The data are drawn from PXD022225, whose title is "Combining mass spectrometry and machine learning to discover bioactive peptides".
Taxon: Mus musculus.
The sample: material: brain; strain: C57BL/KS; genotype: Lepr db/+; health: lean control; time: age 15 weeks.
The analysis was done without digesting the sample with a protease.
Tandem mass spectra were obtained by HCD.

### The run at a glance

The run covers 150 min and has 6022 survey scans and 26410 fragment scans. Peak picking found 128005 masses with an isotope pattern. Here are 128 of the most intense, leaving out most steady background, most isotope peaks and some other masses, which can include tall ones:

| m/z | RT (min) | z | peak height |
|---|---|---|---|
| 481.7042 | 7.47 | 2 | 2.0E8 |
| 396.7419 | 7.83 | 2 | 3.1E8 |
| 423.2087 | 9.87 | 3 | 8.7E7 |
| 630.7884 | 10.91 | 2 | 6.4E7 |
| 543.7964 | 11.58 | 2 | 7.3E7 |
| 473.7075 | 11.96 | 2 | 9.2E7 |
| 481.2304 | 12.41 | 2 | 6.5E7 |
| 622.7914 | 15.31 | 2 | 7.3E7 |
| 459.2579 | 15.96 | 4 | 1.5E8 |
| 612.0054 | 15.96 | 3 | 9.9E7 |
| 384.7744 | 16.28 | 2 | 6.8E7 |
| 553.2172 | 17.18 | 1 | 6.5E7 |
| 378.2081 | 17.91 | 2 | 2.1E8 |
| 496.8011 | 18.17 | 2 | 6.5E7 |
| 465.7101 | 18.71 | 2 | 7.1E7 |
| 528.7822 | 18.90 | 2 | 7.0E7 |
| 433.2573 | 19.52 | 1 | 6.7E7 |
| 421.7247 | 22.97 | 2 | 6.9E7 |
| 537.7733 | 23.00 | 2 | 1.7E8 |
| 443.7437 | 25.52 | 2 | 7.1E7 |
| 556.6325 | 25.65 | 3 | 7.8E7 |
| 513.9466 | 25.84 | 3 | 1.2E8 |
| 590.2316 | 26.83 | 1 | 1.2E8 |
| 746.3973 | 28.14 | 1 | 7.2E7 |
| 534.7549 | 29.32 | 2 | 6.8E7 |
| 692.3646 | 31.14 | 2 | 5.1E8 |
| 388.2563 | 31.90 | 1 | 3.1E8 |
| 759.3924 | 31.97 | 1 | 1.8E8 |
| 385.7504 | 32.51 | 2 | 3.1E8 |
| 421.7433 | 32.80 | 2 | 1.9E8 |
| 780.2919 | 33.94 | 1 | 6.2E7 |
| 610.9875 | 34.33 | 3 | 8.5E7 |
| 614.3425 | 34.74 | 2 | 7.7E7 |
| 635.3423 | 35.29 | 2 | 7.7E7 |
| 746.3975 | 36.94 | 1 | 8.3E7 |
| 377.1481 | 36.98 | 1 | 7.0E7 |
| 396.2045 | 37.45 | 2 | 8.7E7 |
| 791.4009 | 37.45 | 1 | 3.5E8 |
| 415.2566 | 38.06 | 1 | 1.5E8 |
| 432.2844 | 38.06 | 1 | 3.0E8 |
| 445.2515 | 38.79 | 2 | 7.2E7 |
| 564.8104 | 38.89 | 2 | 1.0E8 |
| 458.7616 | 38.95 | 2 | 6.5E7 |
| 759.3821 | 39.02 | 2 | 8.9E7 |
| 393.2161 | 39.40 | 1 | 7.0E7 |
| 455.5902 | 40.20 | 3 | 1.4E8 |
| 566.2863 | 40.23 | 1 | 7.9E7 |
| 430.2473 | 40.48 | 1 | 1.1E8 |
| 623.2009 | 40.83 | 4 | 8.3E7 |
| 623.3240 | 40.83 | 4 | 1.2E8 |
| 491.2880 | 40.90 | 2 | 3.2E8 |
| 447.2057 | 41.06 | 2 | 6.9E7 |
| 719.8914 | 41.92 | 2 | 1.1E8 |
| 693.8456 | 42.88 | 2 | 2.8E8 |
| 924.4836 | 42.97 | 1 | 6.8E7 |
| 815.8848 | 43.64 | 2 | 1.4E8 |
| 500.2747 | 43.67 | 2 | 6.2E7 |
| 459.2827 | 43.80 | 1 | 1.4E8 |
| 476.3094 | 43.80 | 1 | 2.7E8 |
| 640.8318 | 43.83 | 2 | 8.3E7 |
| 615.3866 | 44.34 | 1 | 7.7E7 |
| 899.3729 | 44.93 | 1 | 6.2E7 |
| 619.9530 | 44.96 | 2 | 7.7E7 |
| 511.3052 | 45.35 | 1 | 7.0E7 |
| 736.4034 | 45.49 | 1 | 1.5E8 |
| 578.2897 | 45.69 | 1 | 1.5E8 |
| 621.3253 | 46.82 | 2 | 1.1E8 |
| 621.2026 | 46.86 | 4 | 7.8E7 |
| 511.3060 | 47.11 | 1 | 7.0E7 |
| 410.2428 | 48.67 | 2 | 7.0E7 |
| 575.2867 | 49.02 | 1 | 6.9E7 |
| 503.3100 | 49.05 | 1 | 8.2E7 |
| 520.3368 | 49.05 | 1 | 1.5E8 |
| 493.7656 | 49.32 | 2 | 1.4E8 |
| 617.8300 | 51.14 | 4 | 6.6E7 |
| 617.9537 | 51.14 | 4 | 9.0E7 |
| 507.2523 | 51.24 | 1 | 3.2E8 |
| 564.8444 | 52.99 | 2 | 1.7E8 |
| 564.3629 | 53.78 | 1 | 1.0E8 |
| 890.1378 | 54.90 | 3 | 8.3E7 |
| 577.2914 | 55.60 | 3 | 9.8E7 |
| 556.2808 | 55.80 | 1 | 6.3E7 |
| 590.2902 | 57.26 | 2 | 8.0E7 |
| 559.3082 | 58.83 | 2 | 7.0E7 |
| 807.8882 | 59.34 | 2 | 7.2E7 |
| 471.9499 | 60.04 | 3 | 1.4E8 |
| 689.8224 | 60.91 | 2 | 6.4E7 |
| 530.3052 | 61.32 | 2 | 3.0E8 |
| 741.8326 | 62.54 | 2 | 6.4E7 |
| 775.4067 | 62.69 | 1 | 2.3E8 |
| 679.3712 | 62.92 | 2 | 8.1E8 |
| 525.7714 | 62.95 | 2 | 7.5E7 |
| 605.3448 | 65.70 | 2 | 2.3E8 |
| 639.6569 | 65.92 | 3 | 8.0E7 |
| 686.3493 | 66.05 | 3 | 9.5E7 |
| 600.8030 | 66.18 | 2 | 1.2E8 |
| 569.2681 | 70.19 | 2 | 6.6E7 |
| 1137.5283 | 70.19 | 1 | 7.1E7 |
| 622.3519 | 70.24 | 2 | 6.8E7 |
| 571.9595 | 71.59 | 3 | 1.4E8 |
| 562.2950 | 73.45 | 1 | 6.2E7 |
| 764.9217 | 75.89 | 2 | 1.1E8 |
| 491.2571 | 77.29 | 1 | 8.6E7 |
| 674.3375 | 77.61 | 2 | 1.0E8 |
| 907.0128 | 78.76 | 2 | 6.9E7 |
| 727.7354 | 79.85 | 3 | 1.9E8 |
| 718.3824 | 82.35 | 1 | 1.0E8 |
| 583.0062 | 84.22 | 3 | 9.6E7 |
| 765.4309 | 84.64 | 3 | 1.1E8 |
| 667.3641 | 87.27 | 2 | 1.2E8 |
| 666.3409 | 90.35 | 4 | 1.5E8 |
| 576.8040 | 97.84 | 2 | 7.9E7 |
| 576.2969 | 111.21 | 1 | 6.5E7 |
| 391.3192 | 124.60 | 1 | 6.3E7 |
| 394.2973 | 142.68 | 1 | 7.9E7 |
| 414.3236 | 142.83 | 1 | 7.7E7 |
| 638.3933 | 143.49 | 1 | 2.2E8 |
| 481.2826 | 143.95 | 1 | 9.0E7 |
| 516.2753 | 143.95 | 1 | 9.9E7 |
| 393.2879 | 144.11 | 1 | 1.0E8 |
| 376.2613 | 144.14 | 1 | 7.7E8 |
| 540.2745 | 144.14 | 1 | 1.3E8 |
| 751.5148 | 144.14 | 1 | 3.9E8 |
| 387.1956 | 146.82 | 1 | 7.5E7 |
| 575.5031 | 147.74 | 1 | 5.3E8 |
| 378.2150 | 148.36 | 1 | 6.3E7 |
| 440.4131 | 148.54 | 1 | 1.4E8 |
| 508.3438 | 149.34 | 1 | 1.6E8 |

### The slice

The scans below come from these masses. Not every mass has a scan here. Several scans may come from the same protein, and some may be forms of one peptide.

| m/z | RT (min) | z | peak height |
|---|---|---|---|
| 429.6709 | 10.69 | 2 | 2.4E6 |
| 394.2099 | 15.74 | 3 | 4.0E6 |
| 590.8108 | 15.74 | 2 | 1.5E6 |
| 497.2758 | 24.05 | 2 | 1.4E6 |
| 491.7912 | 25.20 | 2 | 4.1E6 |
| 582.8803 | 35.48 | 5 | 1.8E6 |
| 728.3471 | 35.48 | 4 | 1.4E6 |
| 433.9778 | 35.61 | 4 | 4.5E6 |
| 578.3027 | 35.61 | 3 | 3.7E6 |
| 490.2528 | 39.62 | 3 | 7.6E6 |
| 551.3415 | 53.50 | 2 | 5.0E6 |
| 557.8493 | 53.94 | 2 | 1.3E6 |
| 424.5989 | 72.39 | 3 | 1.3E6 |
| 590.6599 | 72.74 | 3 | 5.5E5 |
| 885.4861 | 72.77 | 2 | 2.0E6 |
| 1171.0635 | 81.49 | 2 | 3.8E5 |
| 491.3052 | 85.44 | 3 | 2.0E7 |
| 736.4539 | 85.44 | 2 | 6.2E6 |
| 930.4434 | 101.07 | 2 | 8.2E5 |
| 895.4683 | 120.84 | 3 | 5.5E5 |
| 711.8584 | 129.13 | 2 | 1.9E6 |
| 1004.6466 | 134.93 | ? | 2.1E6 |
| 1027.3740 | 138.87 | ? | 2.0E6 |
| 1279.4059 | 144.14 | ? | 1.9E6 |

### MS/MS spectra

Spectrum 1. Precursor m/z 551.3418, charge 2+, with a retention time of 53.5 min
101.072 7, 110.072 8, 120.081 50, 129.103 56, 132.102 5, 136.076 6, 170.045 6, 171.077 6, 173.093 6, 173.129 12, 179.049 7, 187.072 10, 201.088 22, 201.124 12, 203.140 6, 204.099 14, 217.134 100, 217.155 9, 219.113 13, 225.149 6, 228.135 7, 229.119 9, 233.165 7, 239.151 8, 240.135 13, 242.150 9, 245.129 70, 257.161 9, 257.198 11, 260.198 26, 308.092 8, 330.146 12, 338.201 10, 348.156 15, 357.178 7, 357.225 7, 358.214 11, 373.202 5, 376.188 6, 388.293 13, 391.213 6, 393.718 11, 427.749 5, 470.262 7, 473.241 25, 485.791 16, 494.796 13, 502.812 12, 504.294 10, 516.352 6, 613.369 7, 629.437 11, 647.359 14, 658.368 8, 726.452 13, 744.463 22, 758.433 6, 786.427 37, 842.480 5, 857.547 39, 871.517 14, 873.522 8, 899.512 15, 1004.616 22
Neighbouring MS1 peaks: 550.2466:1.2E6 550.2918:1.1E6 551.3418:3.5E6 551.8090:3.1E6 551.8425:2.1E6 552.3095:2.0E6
Match: PFLDIQKKL (99%)
From: NADH dehydrogenase [ubiquinone] iron-sulfur protein 5 (Ndufs5, Q99LY9)
Interpreted peaks: 217.134 [a2], 245.129 [b2], 120.081 [imm. F], 857.547 [y7], 260.198 [y2], 473.241 [b4], 744.463 [y6], 1004.616 [y8], 485.791 [b8^2], 388.293 [y3], 726.452 [y6-H2O], 502.812 [y8^2], 201.124 [int. LD-CO], 257.198 [int. KK], 629.437 [y5], 358.214 [b3], 242.150 [int. IQ], 257.161 [int. QK], 229.119 [int. LD], 357.178 [int. DIQ], 470.262 [int. LDIQ], 101.072 [imm. Q], 376.188 [int. FLD], 516.352 [y4], 132.102 [y1], 842.480 [b7]

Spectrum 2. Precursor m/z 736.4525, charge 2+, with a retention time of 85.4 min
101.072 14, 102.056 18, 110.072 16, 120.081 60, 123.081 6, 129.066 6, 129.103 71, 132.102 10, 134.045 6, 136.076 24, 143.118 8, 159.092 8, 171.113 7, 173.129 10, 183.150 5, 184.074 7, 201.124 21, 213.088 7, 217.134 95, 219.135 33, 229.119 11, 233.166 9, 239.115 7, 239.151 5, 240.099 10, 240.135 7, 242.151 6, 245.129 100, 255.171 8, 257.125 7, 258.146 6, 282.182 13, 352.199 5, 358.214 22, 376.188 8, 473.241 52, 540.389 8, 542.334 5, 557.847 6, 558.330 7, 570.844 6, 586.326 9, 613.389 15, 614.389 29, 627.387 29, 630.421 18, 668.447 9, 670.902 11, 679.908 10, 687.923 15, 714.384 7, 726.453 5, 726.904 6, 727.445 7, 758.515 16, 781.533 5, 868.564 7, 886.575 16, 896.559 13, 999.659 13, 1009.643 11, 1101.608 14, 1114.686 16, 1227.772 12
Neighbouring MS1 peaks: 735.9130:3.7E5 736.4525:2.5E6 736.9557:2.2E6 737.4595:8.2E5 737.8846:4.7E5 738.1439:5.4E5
Against scan 1, this peptide measures about 370.22 Da heavier. The peaks in common include scan 1's b2, b3, b4 and y1. Moved by the same mass, divided by the ion's charge: scan 1's b8^2 to 670.902 (b12^2 here), y2 to 630.421 (y6 here), y3 to 758.515 (y7 here), y4 to 886.575 (y8 here), y5 to 999.659 (y9 here).
Match: PFLDIQKKLGISL (99%)
From: NADH dehydrogenase [ubiquinone] iron-sulfur protein 5 (Ndufs5, Q99LY9)
Interpreted peaks: 245.129 [b2], 217.134 [a2], 120.081 [imm. F], 473.241 [b4], 219.135 [y2], 614.389 [y11^2], 627.387 [b11^2], 358.214 [b3], 201.124 [y2-H2O], 630.421 [y6], 758.515 [y7], 1114.686 [y10], 886.575 [y8], 613.389 [y6-NH3], 687.923 [y12^2], 101.072 [imm. Q], 999.659 [y9], 1227.772 [y11], 229.119 [int. LD], 670.902 [b12^2], 132.102 [y1], 586.326 [b5], 143.118 [int. LG-CO], 376.188 [int. FLD], 171.113 [int. LG], 727.445 [prec-H2O^2], 558.330 [a5], 240.135 [int. GIS-H2O], 714.384 [b6], 868.564 [y8-H2O], 570.844 [b10^2], 258.146 [int. GIS], 242.151 [int. IQ], 557.847 [y10^2], 542.334 [b9^2]

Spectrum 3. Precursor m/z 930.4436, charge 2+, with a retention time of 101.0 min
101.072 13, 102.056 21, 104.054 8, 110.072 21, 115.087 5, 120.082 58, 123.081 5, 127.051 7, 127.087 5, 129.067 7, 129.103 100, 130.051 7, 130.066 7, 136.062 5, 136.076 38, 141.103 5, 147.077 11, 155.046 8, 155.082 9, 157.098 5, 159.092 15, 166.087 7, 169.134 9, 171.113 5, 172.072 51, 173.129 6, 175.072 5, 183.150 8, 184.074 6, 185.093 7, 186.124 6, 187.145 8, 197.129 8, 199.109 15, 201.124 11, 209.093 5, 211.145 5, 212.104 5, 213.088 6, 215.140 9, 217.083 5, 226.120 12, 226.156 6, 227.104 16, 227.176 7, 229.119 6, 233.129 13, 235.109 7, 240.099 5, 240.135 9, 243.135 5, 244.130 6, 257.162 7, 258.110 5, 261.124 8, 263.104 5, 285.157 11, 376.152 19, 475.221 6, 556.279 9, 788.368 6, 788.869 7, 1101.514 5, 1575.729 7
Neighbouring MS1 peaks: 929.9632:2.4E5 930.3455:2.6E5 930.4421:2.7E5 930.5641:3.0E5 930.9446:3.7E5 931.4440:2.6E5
Match: GNLPYDVTEDSIKDFF (90%)
From: Eukaryotic translation initiation factor 4B (Eif4b, Q8BGD9)
Interpreted peaks: 120.082 [imm. F], 172.072 [b2], 136.076 [imm. Y], 102.056 [imm. E], 376.152 [int. PYD], 285.157 [b3], 556.279 [y4], 155.046 [b2-NH3], 166.087 [y1], 1575.729 [y13], 788.869 [y13^2 isotope], 257.162 [a3], 788.368 [y13^2], 475.221 [int. PYDV], 1101.514 [y9]

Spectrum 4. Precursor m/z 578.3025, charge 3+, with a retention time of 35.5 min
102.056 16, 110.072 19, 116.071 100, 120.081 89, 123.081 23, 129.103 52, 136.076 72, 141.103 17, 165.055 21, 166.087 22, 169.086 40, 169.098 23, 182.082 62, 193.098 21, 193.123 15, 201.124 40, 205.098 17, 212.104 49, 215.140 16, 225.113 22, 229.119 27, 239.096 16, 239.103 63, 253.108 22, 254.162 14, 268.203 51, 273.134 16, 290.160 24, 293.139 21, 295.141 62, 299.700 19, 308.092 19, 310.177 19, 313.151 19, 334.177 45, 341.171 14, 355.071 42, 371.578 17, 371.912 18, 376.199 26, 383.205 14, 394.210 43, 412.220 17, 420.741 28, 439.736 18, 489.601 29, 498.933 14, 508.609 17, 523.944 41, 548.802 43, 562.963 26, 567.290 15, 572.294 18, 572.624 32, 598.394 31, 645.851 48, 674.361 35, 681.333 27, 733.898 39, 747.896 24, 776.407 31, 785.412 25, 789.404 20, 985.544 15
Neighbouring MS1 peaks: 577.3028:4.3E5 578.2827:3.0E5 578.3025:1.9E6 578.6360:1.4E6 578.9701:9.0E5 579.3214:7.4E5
Match: PREPSNPDRLKGFGY (99%)
From: Eukaryotic translation initiation factor 4B (Eif4b, Q8BGD9)
Interpreted peaks: 120.081 [imm. F], 136.076 [imm. Y], 239.103 [y2], 182.082 [y1], 645.851 [b11^2], 334.177 [y6-NH3^2], 674.361 [b12^2], 572.624 [prec-NH3^3], 776.407 [b14^2], 420.741 [y7^2], 681.333 [b6], 747.896 [b13^2], 572.294 [prec-H2O^3], 102.056 [imm. E], 567.290 [b5], 254.162 [b2], 341.171 [b6^2], 383.205 [b3]

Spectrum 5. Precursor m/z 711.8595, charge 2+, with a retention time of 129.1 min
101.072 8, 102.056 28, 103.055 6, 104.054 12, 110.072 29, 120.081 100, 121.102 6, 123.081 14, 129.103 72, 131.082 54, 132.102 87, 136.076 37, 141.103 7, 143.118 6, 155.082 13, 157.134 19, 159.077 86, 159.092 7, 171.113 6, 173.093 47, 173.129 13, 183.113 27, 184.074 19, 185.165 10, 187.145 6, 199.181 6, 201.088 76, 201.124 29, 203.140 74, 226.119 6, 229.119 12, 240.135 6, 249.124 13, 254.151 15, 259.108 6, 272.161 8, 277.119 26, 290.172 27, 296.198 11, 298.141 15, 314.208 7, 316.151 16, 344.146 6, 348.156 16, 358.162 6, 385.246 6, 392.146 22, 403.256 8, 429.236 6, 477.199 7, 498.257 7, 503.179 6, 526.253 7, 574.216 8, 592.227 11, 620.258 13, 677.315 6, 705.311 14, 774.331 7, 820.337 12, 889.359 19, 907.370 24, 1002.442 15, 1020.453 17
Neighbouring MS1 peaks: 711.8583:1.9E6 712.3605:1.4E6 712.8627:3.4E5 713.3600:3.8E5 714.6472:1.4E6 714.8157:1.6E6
Match: AEFEDLDSLLSAL (99%)
From: Eukaryotic translation initiation factor 4B (Eif4b, Q8BGD9)
Interpreted peaks: 120.081 [imm. F], 132.102 [y1], 159.077 [int. SA], 201.088 [b2], 203.140 [y2], 131.082 [int. SA-CO], 173.093 [a2], 201.124 [int. SL], 102.056 [imm. E], 183.113 [int. SL-H2O], 290.172 [y3], 277.119 [int. EF], 907.370 [b8], 392.146 [int. FED], 889.359 [b8-H2O], 1020.453 [b9], 316.151 [int. LDS], 348.156 [b3], 298.141 [int. LDS-H2O], 1002.442 [b9-H2O], 705.311 [b6], 249.124 [int. EF-CO], 173.129 [int. SL-CO], 820.337 [b7], 229.119 [int. DL], 592.227 [b5], 296.198 [int. SLL-H2O], 574.216 [b5-H2O], 403.256 [y4], 272.161 [y3-H2O], 477.199 [b4], 314.208 [int. SLL], 259.108 [int. EF-H2O], 429.236 [int. LDSL], 344.146 [int. DLD], 677.315 [a6], 385.246 [y4-H2O], 358.162 [int. EDL]

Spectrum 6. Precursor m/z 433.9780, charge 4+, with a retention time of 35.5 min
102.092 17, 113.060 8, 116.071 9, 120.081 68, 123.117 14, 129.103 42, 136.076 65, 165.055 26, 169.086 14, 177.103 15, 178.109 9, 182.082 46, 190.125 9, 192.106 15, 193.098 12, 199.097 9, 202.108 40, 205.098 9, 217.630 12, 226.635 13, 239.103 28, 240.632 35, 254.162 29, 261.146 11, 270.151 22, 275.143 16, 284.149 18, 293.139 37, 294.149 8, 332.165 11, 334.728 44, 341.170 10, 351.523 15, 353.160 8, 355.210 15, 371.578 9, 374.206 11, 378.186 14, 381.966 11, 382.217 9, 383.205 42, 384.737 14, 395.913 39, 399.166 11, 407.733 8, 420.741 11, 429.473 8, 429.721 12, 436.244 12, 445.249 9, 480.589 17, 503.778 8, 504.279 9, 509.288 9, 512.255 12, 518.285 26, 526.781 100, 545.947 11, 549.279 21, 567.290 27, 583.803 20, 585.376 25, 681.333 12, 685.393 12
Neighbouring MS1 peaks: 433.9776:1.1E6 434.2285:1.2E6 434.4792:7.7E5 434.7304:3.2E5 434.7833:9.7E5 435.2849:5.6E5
Same neutral mass as scan 4, in a different charge state and at about the same time. Recurring here: scan 4's b2, b3, b5, b6, b6^2, y1, y2 and y7^2.
Match: PREPSNPDRLKGFGY (99%)
From: Eukaryotic translation initiation factor 4B (Eif4b, Q8BGD9)
Interpreted peaks: 526.781 [y9^2], 120.081 [imm. F], 136.076 [imm. Y], 182.082 [y1], 383.205 [b3], 240.632 [b4^2], 254.162 [b2], 239.103 [y2], 567.290 [b5], 549.279 [b5-H2O], 583.803 [y10^2], 284.149 [b5^2], 275.143 [b5-H2O^2], 355.210 [a3], 351.523 [y9^3], 192.106 [b3^2], 177.103 [int. GF-CO], 681.333 [b6], 429.721 [prec-NH3^4], 332.165 [b6-H2O^2], 545.947 [y14^3], 420.741 [y7^2], 341.170 [b6^2], 205.098 [int. GF], 429.473 [prec-H2O^4]

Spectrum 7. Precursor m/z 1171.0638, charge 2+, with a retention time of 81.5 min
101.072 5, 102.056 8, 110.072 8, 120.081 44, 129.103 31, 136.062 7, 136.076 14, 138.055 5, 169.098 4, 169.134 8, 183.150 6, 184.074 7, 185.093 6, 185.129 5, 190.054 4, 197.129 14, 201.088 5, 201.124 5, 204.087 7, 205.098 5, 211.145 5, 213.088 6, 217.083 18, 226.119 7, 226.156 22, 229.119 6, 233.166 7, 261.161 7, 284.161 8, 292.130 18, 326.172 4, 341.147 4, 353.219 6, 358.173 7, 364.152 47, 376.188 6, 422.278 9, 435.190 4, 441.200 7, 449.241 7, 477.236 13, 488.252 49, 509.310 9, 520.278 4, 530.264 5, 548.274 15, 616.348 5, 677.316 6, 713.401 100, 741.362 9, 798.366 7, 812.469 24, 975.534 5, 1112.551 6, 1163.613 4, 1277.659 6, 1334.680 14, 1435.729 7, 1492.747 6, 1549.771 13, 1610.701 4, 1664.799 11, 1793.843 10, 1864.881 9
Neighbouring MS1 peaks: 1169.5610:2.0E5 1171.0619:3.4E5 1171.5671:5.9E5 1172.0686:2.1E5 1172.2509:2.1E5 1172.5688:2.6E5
Match: TDFLAEDGGTGGGSTYVPKPVSW (99%)
From: Eukaryotic translation initiation factor 4B (Eif4b, Q8BGD9)
Interpreted peaks: 713.401 [y6], 488.252 [y4], 364.152 [b3], 120.081 [imm. F], 812.469 [y7], 226.156 [int. PK], 217.083 [b2], 292.130 [y2], 548.274 [b5], 1334.680 [y13], 136.076 [imm. Y], 197.129 [int. VP], 477.236 [b4], 1549.771 [y16], 1664.799 [y17], 1793.843 [y18], 422.278 [int. VPKP], 509.310 [int. PKPVS], 1864.881 [y19], 284.161 [int. PVS], 169.134 [int. VP-CO], 102.056 [imm. E], 233.166 [int. FL-CO], 261.161 [int. FL], 449.241 [a4], 1435.729 [y14], 1277.659 [y12], 376.188 [int. DFL], 1492.747 [y15], 677.316 [b6], 530.264 [b5-H2O], 616.348 [y5], 185.129 [int. LA], 975.534 [y8], 201.088 [int. AE], 205.098 [y1], 1163.613 [y10], 1610.701 [b17-H2O], 520.278 [a5]

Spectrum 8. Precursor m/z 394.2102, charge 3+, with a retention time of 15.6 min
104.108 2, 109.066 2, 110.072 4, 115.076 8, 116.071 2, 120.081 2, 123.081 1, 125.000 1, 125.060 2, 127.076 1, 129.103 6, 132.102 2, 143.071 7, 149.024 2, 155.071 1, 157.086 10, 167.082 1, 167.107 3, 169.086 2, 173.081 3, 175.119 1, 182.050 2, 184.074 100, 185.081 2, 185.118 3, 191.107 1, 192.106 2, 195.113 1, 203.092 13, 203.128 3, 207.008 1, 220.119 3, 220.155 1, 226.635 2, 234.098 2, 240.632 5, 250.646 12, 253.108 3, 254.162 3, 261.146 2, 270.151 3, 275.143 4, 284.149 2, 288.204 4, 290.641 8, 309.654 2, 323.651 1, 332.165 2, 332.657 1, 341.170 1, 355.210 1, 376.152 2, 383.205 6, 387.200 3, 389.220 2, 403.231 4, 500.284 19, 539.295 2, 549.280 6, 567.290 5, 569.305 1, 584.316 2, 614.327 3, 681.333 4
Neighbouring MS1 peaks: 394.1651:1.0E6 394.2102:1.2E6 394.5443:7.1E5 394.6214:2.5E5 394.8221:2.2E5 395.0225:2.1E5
Relative to scan 6, this peptide measures about 552.27 Da lighter. The peaks in common include that scan's b2, b3, b3^2, b4^2, b5, b5^2, b6 and b6^2. Moved by the same mass, divided by the ion's charge: that scan's y9^2 to 250.646 (y4^2 here).
Match: PREPSNPDRL (99%)
From: Eukaryotic translation initiation factor 4B (Eif4b, Q8BGD9)
Interpreted peaks: 500.284 [y4], 250.646 [y4^2], 383.205 [b3], 549.280 [b5-H2O], 240.632 [b4^2], 567.290 [b5], 275.143 [b5-H2O^2], 403.231 [y3], 681.333 [b6], 288.204 [y2], 254.162 [b2], 614.327 [y5], 284.149 [b5^2], 332.165 [b6-H2O^2], 132.102 [y1], 539.295 [a5], 192.106 [b3^2], 355.210 [a3], 341.170 [b6^2], 332.657 [b6-NH3^2]

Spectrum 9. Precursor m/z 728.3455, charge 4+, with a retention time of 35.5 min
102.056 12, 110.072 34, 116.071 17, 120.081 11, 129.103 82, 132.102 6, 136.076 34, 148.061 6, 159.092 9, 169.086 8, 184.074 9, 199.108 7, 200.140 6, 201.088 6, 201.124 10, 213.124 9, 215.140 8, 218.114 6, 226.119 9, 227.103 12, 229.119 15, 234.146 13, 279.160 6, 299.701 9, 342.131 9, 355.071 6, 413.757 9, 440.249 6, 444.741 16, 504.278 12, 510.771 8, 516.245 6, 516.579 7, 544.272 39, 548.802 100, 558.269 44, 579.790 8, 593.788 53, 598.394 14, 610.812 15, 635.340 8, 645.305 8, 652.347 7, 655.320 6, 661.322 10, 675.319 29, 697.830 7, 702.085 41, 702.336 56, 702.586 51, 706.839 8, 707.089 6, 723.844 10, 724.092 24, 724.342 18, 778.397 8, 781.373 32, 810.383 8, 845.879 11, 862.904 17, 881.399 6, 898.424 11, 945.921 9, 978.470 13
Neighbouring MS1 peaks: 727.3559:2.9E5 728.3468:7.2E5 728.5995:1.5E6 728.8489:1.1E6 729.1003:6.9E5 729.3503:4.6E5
Match: YEERLTWHAYPEDAENKEKESAKS (90%)
From: Chromobox protein homolog 5 (Cbx5, Q61686)
Interpreted peaks: 593.788 [b9^2], 558.269 [b8^2], 136.076 [imm. Y], 110.072 [imm. H], 781.373 [y14^2], 675.319 [b10^2], 724.092 [prec-NH3^4], 724.342 [prec-NH3^4 isotope], 862.904 [y15^2], 444.741 [y8-H2O^2], 610.812 [y11^2], 978.470 [b7], 234.146 [y2], 102.056 [imm. E], 845.879 [b13^2], 898.424 [y16^2], 723.844 [b11^2], 342.131 [int. PED], 945.921 [b15^2], 159.092 [imm. W], 510.771 [y9^2], 778.397 [y7], 655.320 [y22^4], 881.399 [b14^2]

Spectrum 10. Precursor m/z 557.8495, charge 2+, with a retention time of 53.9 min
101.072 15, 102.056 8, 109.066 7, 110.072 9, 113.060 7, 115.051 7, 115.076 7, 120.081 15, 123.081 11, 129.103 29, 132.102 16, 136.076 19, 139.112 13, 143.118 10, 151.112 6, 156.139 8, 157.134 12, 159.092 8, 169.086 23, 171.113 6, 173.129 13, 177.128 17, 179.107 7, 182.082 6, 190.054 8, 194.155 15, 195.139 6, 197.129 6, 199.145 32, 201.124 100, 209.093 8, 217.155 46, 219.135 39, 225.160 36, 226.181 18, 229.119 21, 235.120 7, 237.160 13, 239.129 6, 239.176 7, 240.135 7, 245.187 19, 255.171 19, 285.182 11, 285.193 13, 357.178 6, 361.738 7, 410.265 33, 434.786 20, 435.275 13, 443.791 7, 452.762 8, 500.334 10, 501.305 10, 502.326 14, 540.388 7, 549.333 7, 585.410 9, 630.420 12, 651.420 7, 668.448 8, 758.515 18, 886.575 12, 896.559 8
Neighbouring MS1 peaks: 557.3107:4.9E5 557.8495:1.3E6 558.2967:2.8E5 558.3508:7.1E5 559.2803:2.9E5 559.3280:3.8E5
Against scan 2, the neutral mass is about 357.21 Da lighter. Recurring here: scan 2's y1, y2, y6, y7 and y8. Moved by the same mass: that scan's b5 to 229.119 (b2 here), b6 to 357.178 (b3 here).
Match: DIQKKLGISL (99%)
From: NADH dehydrogenase [ubiquinone] iron-sulfur protein 5 (Ndufs5, Q99LY9)
Interpreted peaks: 201.124 [a2], 219.135 [y2], 229.119 [b2], 434.786 [y8-H2O^2], 758.515 [y7], 132.102 [y1], 101.072 [imm. Q], 502.326 [y5], 435.275 [y8-NH3^2], 630.420 [y6], 886.575 [y8], 500.334 [y9^2], 896.559 [b8], 549.333 [prec-NH3^2], 443.791 [y8^2], 357.178 [b3]

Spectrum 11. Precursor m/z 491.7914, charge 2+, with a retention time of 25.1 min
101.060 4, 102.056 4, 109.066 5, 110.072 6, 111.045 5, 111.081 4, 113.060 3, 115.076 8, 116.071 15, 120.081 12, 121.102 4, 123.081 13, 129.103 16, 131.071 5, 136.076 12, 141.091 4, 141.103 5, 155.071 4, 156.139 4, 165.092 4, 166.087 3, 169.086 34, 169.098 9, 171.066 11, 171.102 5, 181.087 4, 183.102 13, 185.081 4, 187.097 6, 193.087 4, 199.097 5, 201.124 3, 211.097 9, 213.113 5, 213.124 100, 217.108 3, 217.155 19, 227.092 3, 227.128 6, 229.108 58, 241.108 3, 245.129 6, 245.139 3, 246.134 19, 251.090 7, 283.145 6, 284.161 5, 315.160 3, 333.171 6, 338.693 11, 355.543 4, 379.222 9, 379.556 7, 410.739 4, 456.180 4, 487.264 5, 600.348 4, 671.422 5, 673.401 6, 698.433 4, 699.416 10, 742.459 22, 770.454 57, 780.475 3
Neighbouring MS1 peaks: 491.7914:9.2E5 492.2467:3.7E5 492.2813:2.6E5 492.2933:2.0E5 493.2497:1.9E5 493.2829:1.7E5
Match: TTQRIVAPP (99%)
From: Dihydropyrimidinase-related protein 2 (Dpysl2, O08553)
Interpreted peaks: 213.124 [y2], 770.454 [b7], 742.459 [a7], 116.071 [y1], 699.416 [b6], 671.422 [a6], 284.161 [y3], 487.264 [b4], 600.348 [b5], 780.475 [y7]

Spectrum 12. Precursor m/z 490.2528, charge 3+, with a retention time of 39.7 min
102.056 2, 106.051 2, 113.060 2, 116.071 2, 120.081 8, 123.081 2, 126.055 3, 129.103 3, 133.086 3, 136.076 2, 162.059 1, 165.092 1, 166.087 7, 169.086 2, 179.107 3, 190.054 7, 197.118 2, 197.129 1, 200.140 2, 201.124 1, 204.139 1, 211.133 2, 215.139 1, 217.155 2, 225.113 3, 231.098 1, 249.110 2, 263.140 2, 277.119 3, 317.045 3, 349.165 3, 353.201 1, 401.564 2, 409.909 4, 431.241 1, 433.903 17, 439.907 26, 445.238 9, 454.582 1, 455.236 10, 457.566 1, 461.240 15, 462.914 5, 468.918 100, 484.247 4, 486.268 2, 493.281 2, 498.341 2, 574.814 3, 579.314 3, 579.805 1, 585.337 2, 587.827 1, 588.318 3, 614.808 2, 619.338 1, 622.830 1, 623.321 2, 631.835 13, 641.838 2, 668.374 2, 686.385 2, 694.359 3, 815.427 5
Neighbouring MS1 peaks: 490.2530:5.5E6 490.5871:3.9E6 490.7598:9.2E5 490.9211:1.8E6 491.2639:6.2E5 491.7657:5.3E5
Match: no peptide assigned

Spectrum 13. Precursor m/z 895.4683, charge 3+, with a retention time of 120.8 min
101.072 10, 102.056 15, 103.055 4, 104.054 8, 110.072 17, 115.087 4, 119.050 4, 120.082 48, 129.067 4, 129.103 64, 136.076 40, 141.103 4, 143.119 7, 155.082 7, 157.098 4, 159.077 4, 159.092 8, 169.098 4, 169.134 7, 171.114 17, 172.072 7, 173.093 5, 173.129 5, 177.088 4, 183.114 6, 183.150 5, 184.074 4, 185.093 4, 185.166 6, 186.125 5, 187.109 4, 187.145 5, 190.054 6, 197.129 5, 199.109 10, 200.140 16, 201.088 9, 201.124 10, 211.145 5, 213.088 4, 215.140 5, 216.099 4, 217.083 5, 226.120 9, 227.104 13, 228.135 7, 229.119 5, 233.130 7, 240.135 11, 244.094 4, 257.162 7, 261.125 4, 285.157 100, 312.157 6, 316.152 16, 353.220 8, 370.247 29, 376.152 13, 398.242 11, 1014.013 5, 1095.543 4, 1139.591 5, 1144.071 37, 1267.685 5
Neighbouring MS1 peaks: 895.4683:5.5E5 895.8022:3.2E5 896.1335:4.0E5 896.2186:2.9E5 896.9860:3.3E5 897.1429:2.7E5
Match: LGNLPYDVTEDSIKDFFRGLNISA (90%)
From: Eukaryotic translation initiation factor 4B (Eif4b, Q8BGD9)
Interpreted peaks: 285.157 [b3], 120.082 [imm. F], 136.076 [imm. Y], 1144.071 [y20^2], 370.247 [a4], 171.114 [b2], 200.140 [int. NL-CO], 316.152 [int. DVT], 102.056 [imm. E], 376.152 [int. PYD], 398.242 [b4], 201.124 [int. VT], 228.135 [int. NL], 143.119 [a2], 257.162 [a3], 172.072 [int. GN], 233.130 [int. PY-CO], 183.114 [int. VT-H2O], 173.129 [int. VT-CO], 183.150 [int. LP-CO], 1139.591 [y10], 211.145 [int. LP], 1014.013 [y18^2], 1267.685 [y11], 159.077 [y2-H2O], 1095.543 [y19^2], 261.125 [int. PY], 177.088 [y2]

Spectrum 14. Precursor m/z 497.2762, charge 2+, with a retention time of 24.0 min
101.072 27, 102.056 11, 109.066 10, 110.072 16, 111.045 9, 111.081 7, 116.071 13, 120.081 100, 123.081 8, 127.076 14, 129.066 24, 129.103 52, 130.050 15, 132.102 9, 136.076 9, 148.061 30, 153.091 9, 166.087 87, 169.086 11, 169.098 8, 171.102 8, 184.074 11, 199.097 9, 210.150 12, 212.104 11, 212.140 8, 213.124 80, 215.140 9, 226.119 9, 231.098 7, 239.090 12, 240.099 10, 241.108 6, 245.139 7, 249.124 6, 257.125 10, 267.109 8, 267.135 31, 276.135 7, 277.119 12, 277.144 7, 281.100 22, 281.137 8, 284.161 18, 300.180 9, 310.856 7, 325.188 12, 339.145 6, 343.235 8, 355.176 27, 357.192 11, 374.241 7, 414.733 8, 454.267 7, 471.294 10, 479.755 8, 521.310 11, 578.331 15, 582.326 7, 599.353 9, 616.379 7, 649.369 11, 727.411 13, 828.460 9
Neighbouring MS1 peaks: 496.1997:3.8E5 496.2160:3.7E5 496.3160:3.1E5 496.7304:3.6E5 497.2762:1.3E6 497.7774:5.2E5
Match: KTLQQQTF (85%)
From: UV excision repair protein RAD23 homolog B (Rad23b, P54728) (or a close relative)
Interpreted peaks: 120.081 [imm. F], 166.087 [y1], 213.124 [b2-NH3], 267.135 [y2], 101.072 [imm. Q], 727.411 [b6], 471.294 [b4], 300.180 [b5^2], 599.353 [b5], 828.460 [b7], 343.235 [b3], 212.140 [b2-H2O], 414.733 [b7^2], 582.326 [b5-NH3], 454.267 [b4-NH3], 249.124 [y2-H2O]

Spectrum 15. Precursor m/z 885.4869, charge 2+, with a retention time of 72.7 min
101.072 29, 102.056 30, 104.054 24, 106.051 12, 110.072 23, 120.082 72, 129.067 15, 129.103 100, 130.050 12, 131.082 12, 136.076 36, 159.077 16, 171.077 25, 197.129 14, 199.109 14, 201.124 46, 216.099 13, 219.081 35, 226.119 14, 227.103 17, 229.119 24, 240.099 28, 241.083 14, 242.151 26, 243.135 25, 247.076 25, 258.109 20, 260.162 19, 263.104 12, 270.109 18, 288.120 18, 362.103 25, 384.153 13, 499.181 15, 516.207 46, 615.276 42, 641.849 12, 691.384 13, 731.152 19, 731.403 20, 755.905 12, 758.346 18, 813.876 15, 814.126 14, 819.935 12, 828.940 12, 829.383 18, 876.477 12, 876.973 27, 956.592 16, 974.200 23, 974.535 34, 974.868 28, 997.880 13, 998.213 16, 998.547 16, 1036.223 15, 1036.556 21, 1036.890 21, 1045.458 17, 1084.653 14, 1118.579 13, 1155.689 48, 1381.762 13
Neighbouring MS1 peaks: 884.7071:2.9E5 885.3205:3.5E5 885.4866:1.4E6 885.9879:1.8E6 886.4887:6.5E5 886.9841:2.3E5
Match: (+42.01)-SGTNNVAQARKLVEQL (99%)
From: Guanine nucleotide-binding protein G(I)/G(S)/G(O) subunit gamma-7 (Gng7, Q61016)
Interpreted peaks: 1155.689 [y10], 516.207 [b5], 615.276 [b6], 102.056 [a1], 101.072 [imm. Q], 876.973 [prec-NH3^2], 242.151 [y2-H2O], 243.135 [y2-NH3], 260.162 [y2], 288.120 [b3], 270.109 [b3-H2O], 956.592 [y8], 159.077 [a2], 499.181 [b5-NH3], 1084.653 [y9], 384.153 [b4-H2O], 691.384 [b13^2], 1381.762 [b13], 130.050 [b1], 641.849 [b12^2], 755.905 [b14^2], 819.935 [b15^2], 876.477 [prec-H2O^2]

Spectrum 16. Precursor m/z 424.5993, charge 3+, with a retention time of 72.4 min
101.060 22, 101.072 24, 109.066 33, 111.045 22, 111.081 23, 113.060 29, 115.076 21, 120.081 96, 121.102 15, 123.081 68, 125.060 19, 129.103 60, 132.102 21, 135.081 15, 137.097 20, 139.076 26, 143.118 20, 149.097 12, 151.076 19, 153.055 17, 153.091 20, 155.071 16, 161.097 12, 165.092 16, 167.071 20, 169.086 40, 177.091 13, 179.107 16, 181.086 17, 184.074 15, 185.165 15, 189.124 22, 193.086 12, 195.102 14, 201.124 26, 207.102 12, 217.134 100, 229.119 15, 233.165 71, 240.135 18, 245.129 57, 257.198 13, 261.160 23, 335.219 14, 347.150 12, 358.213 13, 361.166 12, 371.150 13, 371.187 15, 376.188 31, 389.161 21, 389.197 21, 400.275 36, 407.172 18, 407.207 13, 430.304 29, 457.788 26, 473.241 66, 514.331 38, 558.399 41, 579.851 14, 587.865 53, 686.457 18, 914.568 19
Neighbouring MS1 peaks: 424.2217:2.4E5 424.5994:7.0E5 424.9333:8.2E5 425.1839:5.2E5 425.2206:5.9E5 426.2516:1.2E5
Relative to scan 1, the neutral mass is about 170.11 Da heavier. The peaks in common include scan 1's b2, b3, b4 and y1. Shifted by that mass, divided by the ion's charge: scan 1's y2 to 430.304 (y4 here), y3 to 558.399 (y5 here), y4 to 686.457 (y6 here), y6 to 914.568 (y8 here), y8^2 to 587.865 (y10^2 here).
Match: PFLDIQKKLGI (99%)
From: NADH dehydrogenase [ubiquinone] iron-sulfur protein 5 (Ndufs5, Q99LY9)
Interpreted peaks: 217.134 [a2], 120.081 [imm. F], 473.241 [b4], 245.129 [b2], 587.865 [y10^2], 558.399 [y5], 514.331 [y9^2], 400.275 [y7^2], 376.188 [int. FLD], 430.304 [y4], 457.788 [y8^2], 101.072 [imm. Q], 189.124 [y2], 132.102 [y1], 914.568 [y8], 686.457 [y6], 335.219 [y6-NH3^2], 358.213 [b3]

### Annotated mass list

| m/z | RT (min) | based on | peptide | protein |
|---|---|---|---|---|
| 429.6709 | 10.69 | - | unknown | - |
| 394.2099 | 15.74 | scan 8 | PREPSNPDRL | Eif4b |
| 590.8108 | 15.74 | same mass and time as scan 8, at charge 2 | PREPSNPDRL | Eif4b |
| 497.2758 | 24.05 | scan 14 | KTLQQQTF | Rad23b (or a close relative) |
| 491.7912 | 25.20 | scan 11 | TTQRIVAPP | Dpysl2 |
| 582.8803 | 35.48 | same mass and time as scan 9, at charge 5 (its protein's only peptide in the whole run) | YEERLTWHAYPEDAENKEKESAKS | Cbx5 (rests on one peptide) |
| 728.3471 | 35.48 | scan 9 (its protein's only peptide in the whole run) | YEERLTWHAYPEDAENKEKESAKS | Cbx5 (rests on one peptide) |
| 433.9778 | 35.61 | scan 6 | PREPSNPDRLKGFGY | Eif4b |
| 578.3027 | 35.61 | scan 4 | PREPSNPDRLKGFGY | Eif4b |
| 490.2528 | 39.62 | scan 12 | unknown | - |
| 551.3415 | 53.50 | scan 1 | PFLDIQKKL | Ndufs5 |
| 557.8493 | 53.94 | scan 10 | DIQKKLGISL | Ndufs5 |
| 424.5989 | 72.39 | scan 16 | PFLDIQKKLGI | Ndufs5 |
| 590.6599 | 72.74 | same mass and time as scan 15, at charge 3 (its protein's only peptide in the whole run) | (+42.01)-SGTNNVAQARKLVEQL | Gng7 (rests on one peptide) |
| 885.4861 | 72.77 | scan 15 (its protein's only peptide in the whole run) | (+42.01)-SGTNNVAQARKLVEQL | Gng7 (rests on one peptide) |
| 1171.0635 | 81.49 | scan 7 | TDFLAEDGGTGGGSTYVPKPVSW | Eif4b |
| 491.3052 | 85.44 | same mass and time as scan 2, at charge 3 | PFLDIQKKLGISL | Ndufs5 |
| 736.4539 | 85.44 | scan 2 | PFLDIQKKLGISL | Ndufs5 |
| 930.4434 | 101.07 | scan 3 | GNLPYDVTEDSIKDFF | Eif4b |
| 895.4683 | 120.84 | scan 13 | LGNLPYDVTEDSIKDFFRGLNISA | Eif4b |
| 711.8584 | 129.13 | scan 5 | AEFEDLDSLLSAL | Eif4b |
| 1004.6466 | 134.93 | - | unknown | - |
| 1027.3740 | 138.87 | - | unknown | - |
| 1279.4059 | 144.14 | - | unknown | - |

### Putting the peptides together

- Scans 1, 2, 10 and 16: 4 peptides of NADH dehydrogenase [ubiquinone] iron-sulfur protein 5 (Ndufs5, Q99LY9). These scans cover residues 2-14 of its 106 residues.
- Scans 3, 4, 5, 6, 7, 8 and 13: 6 peptides of Eukaryotic translation initiation factor 4B (Eif4b, Q8BGD9). These scans cover residues 18-40, 100-123 and 127-154 of its 611 residues.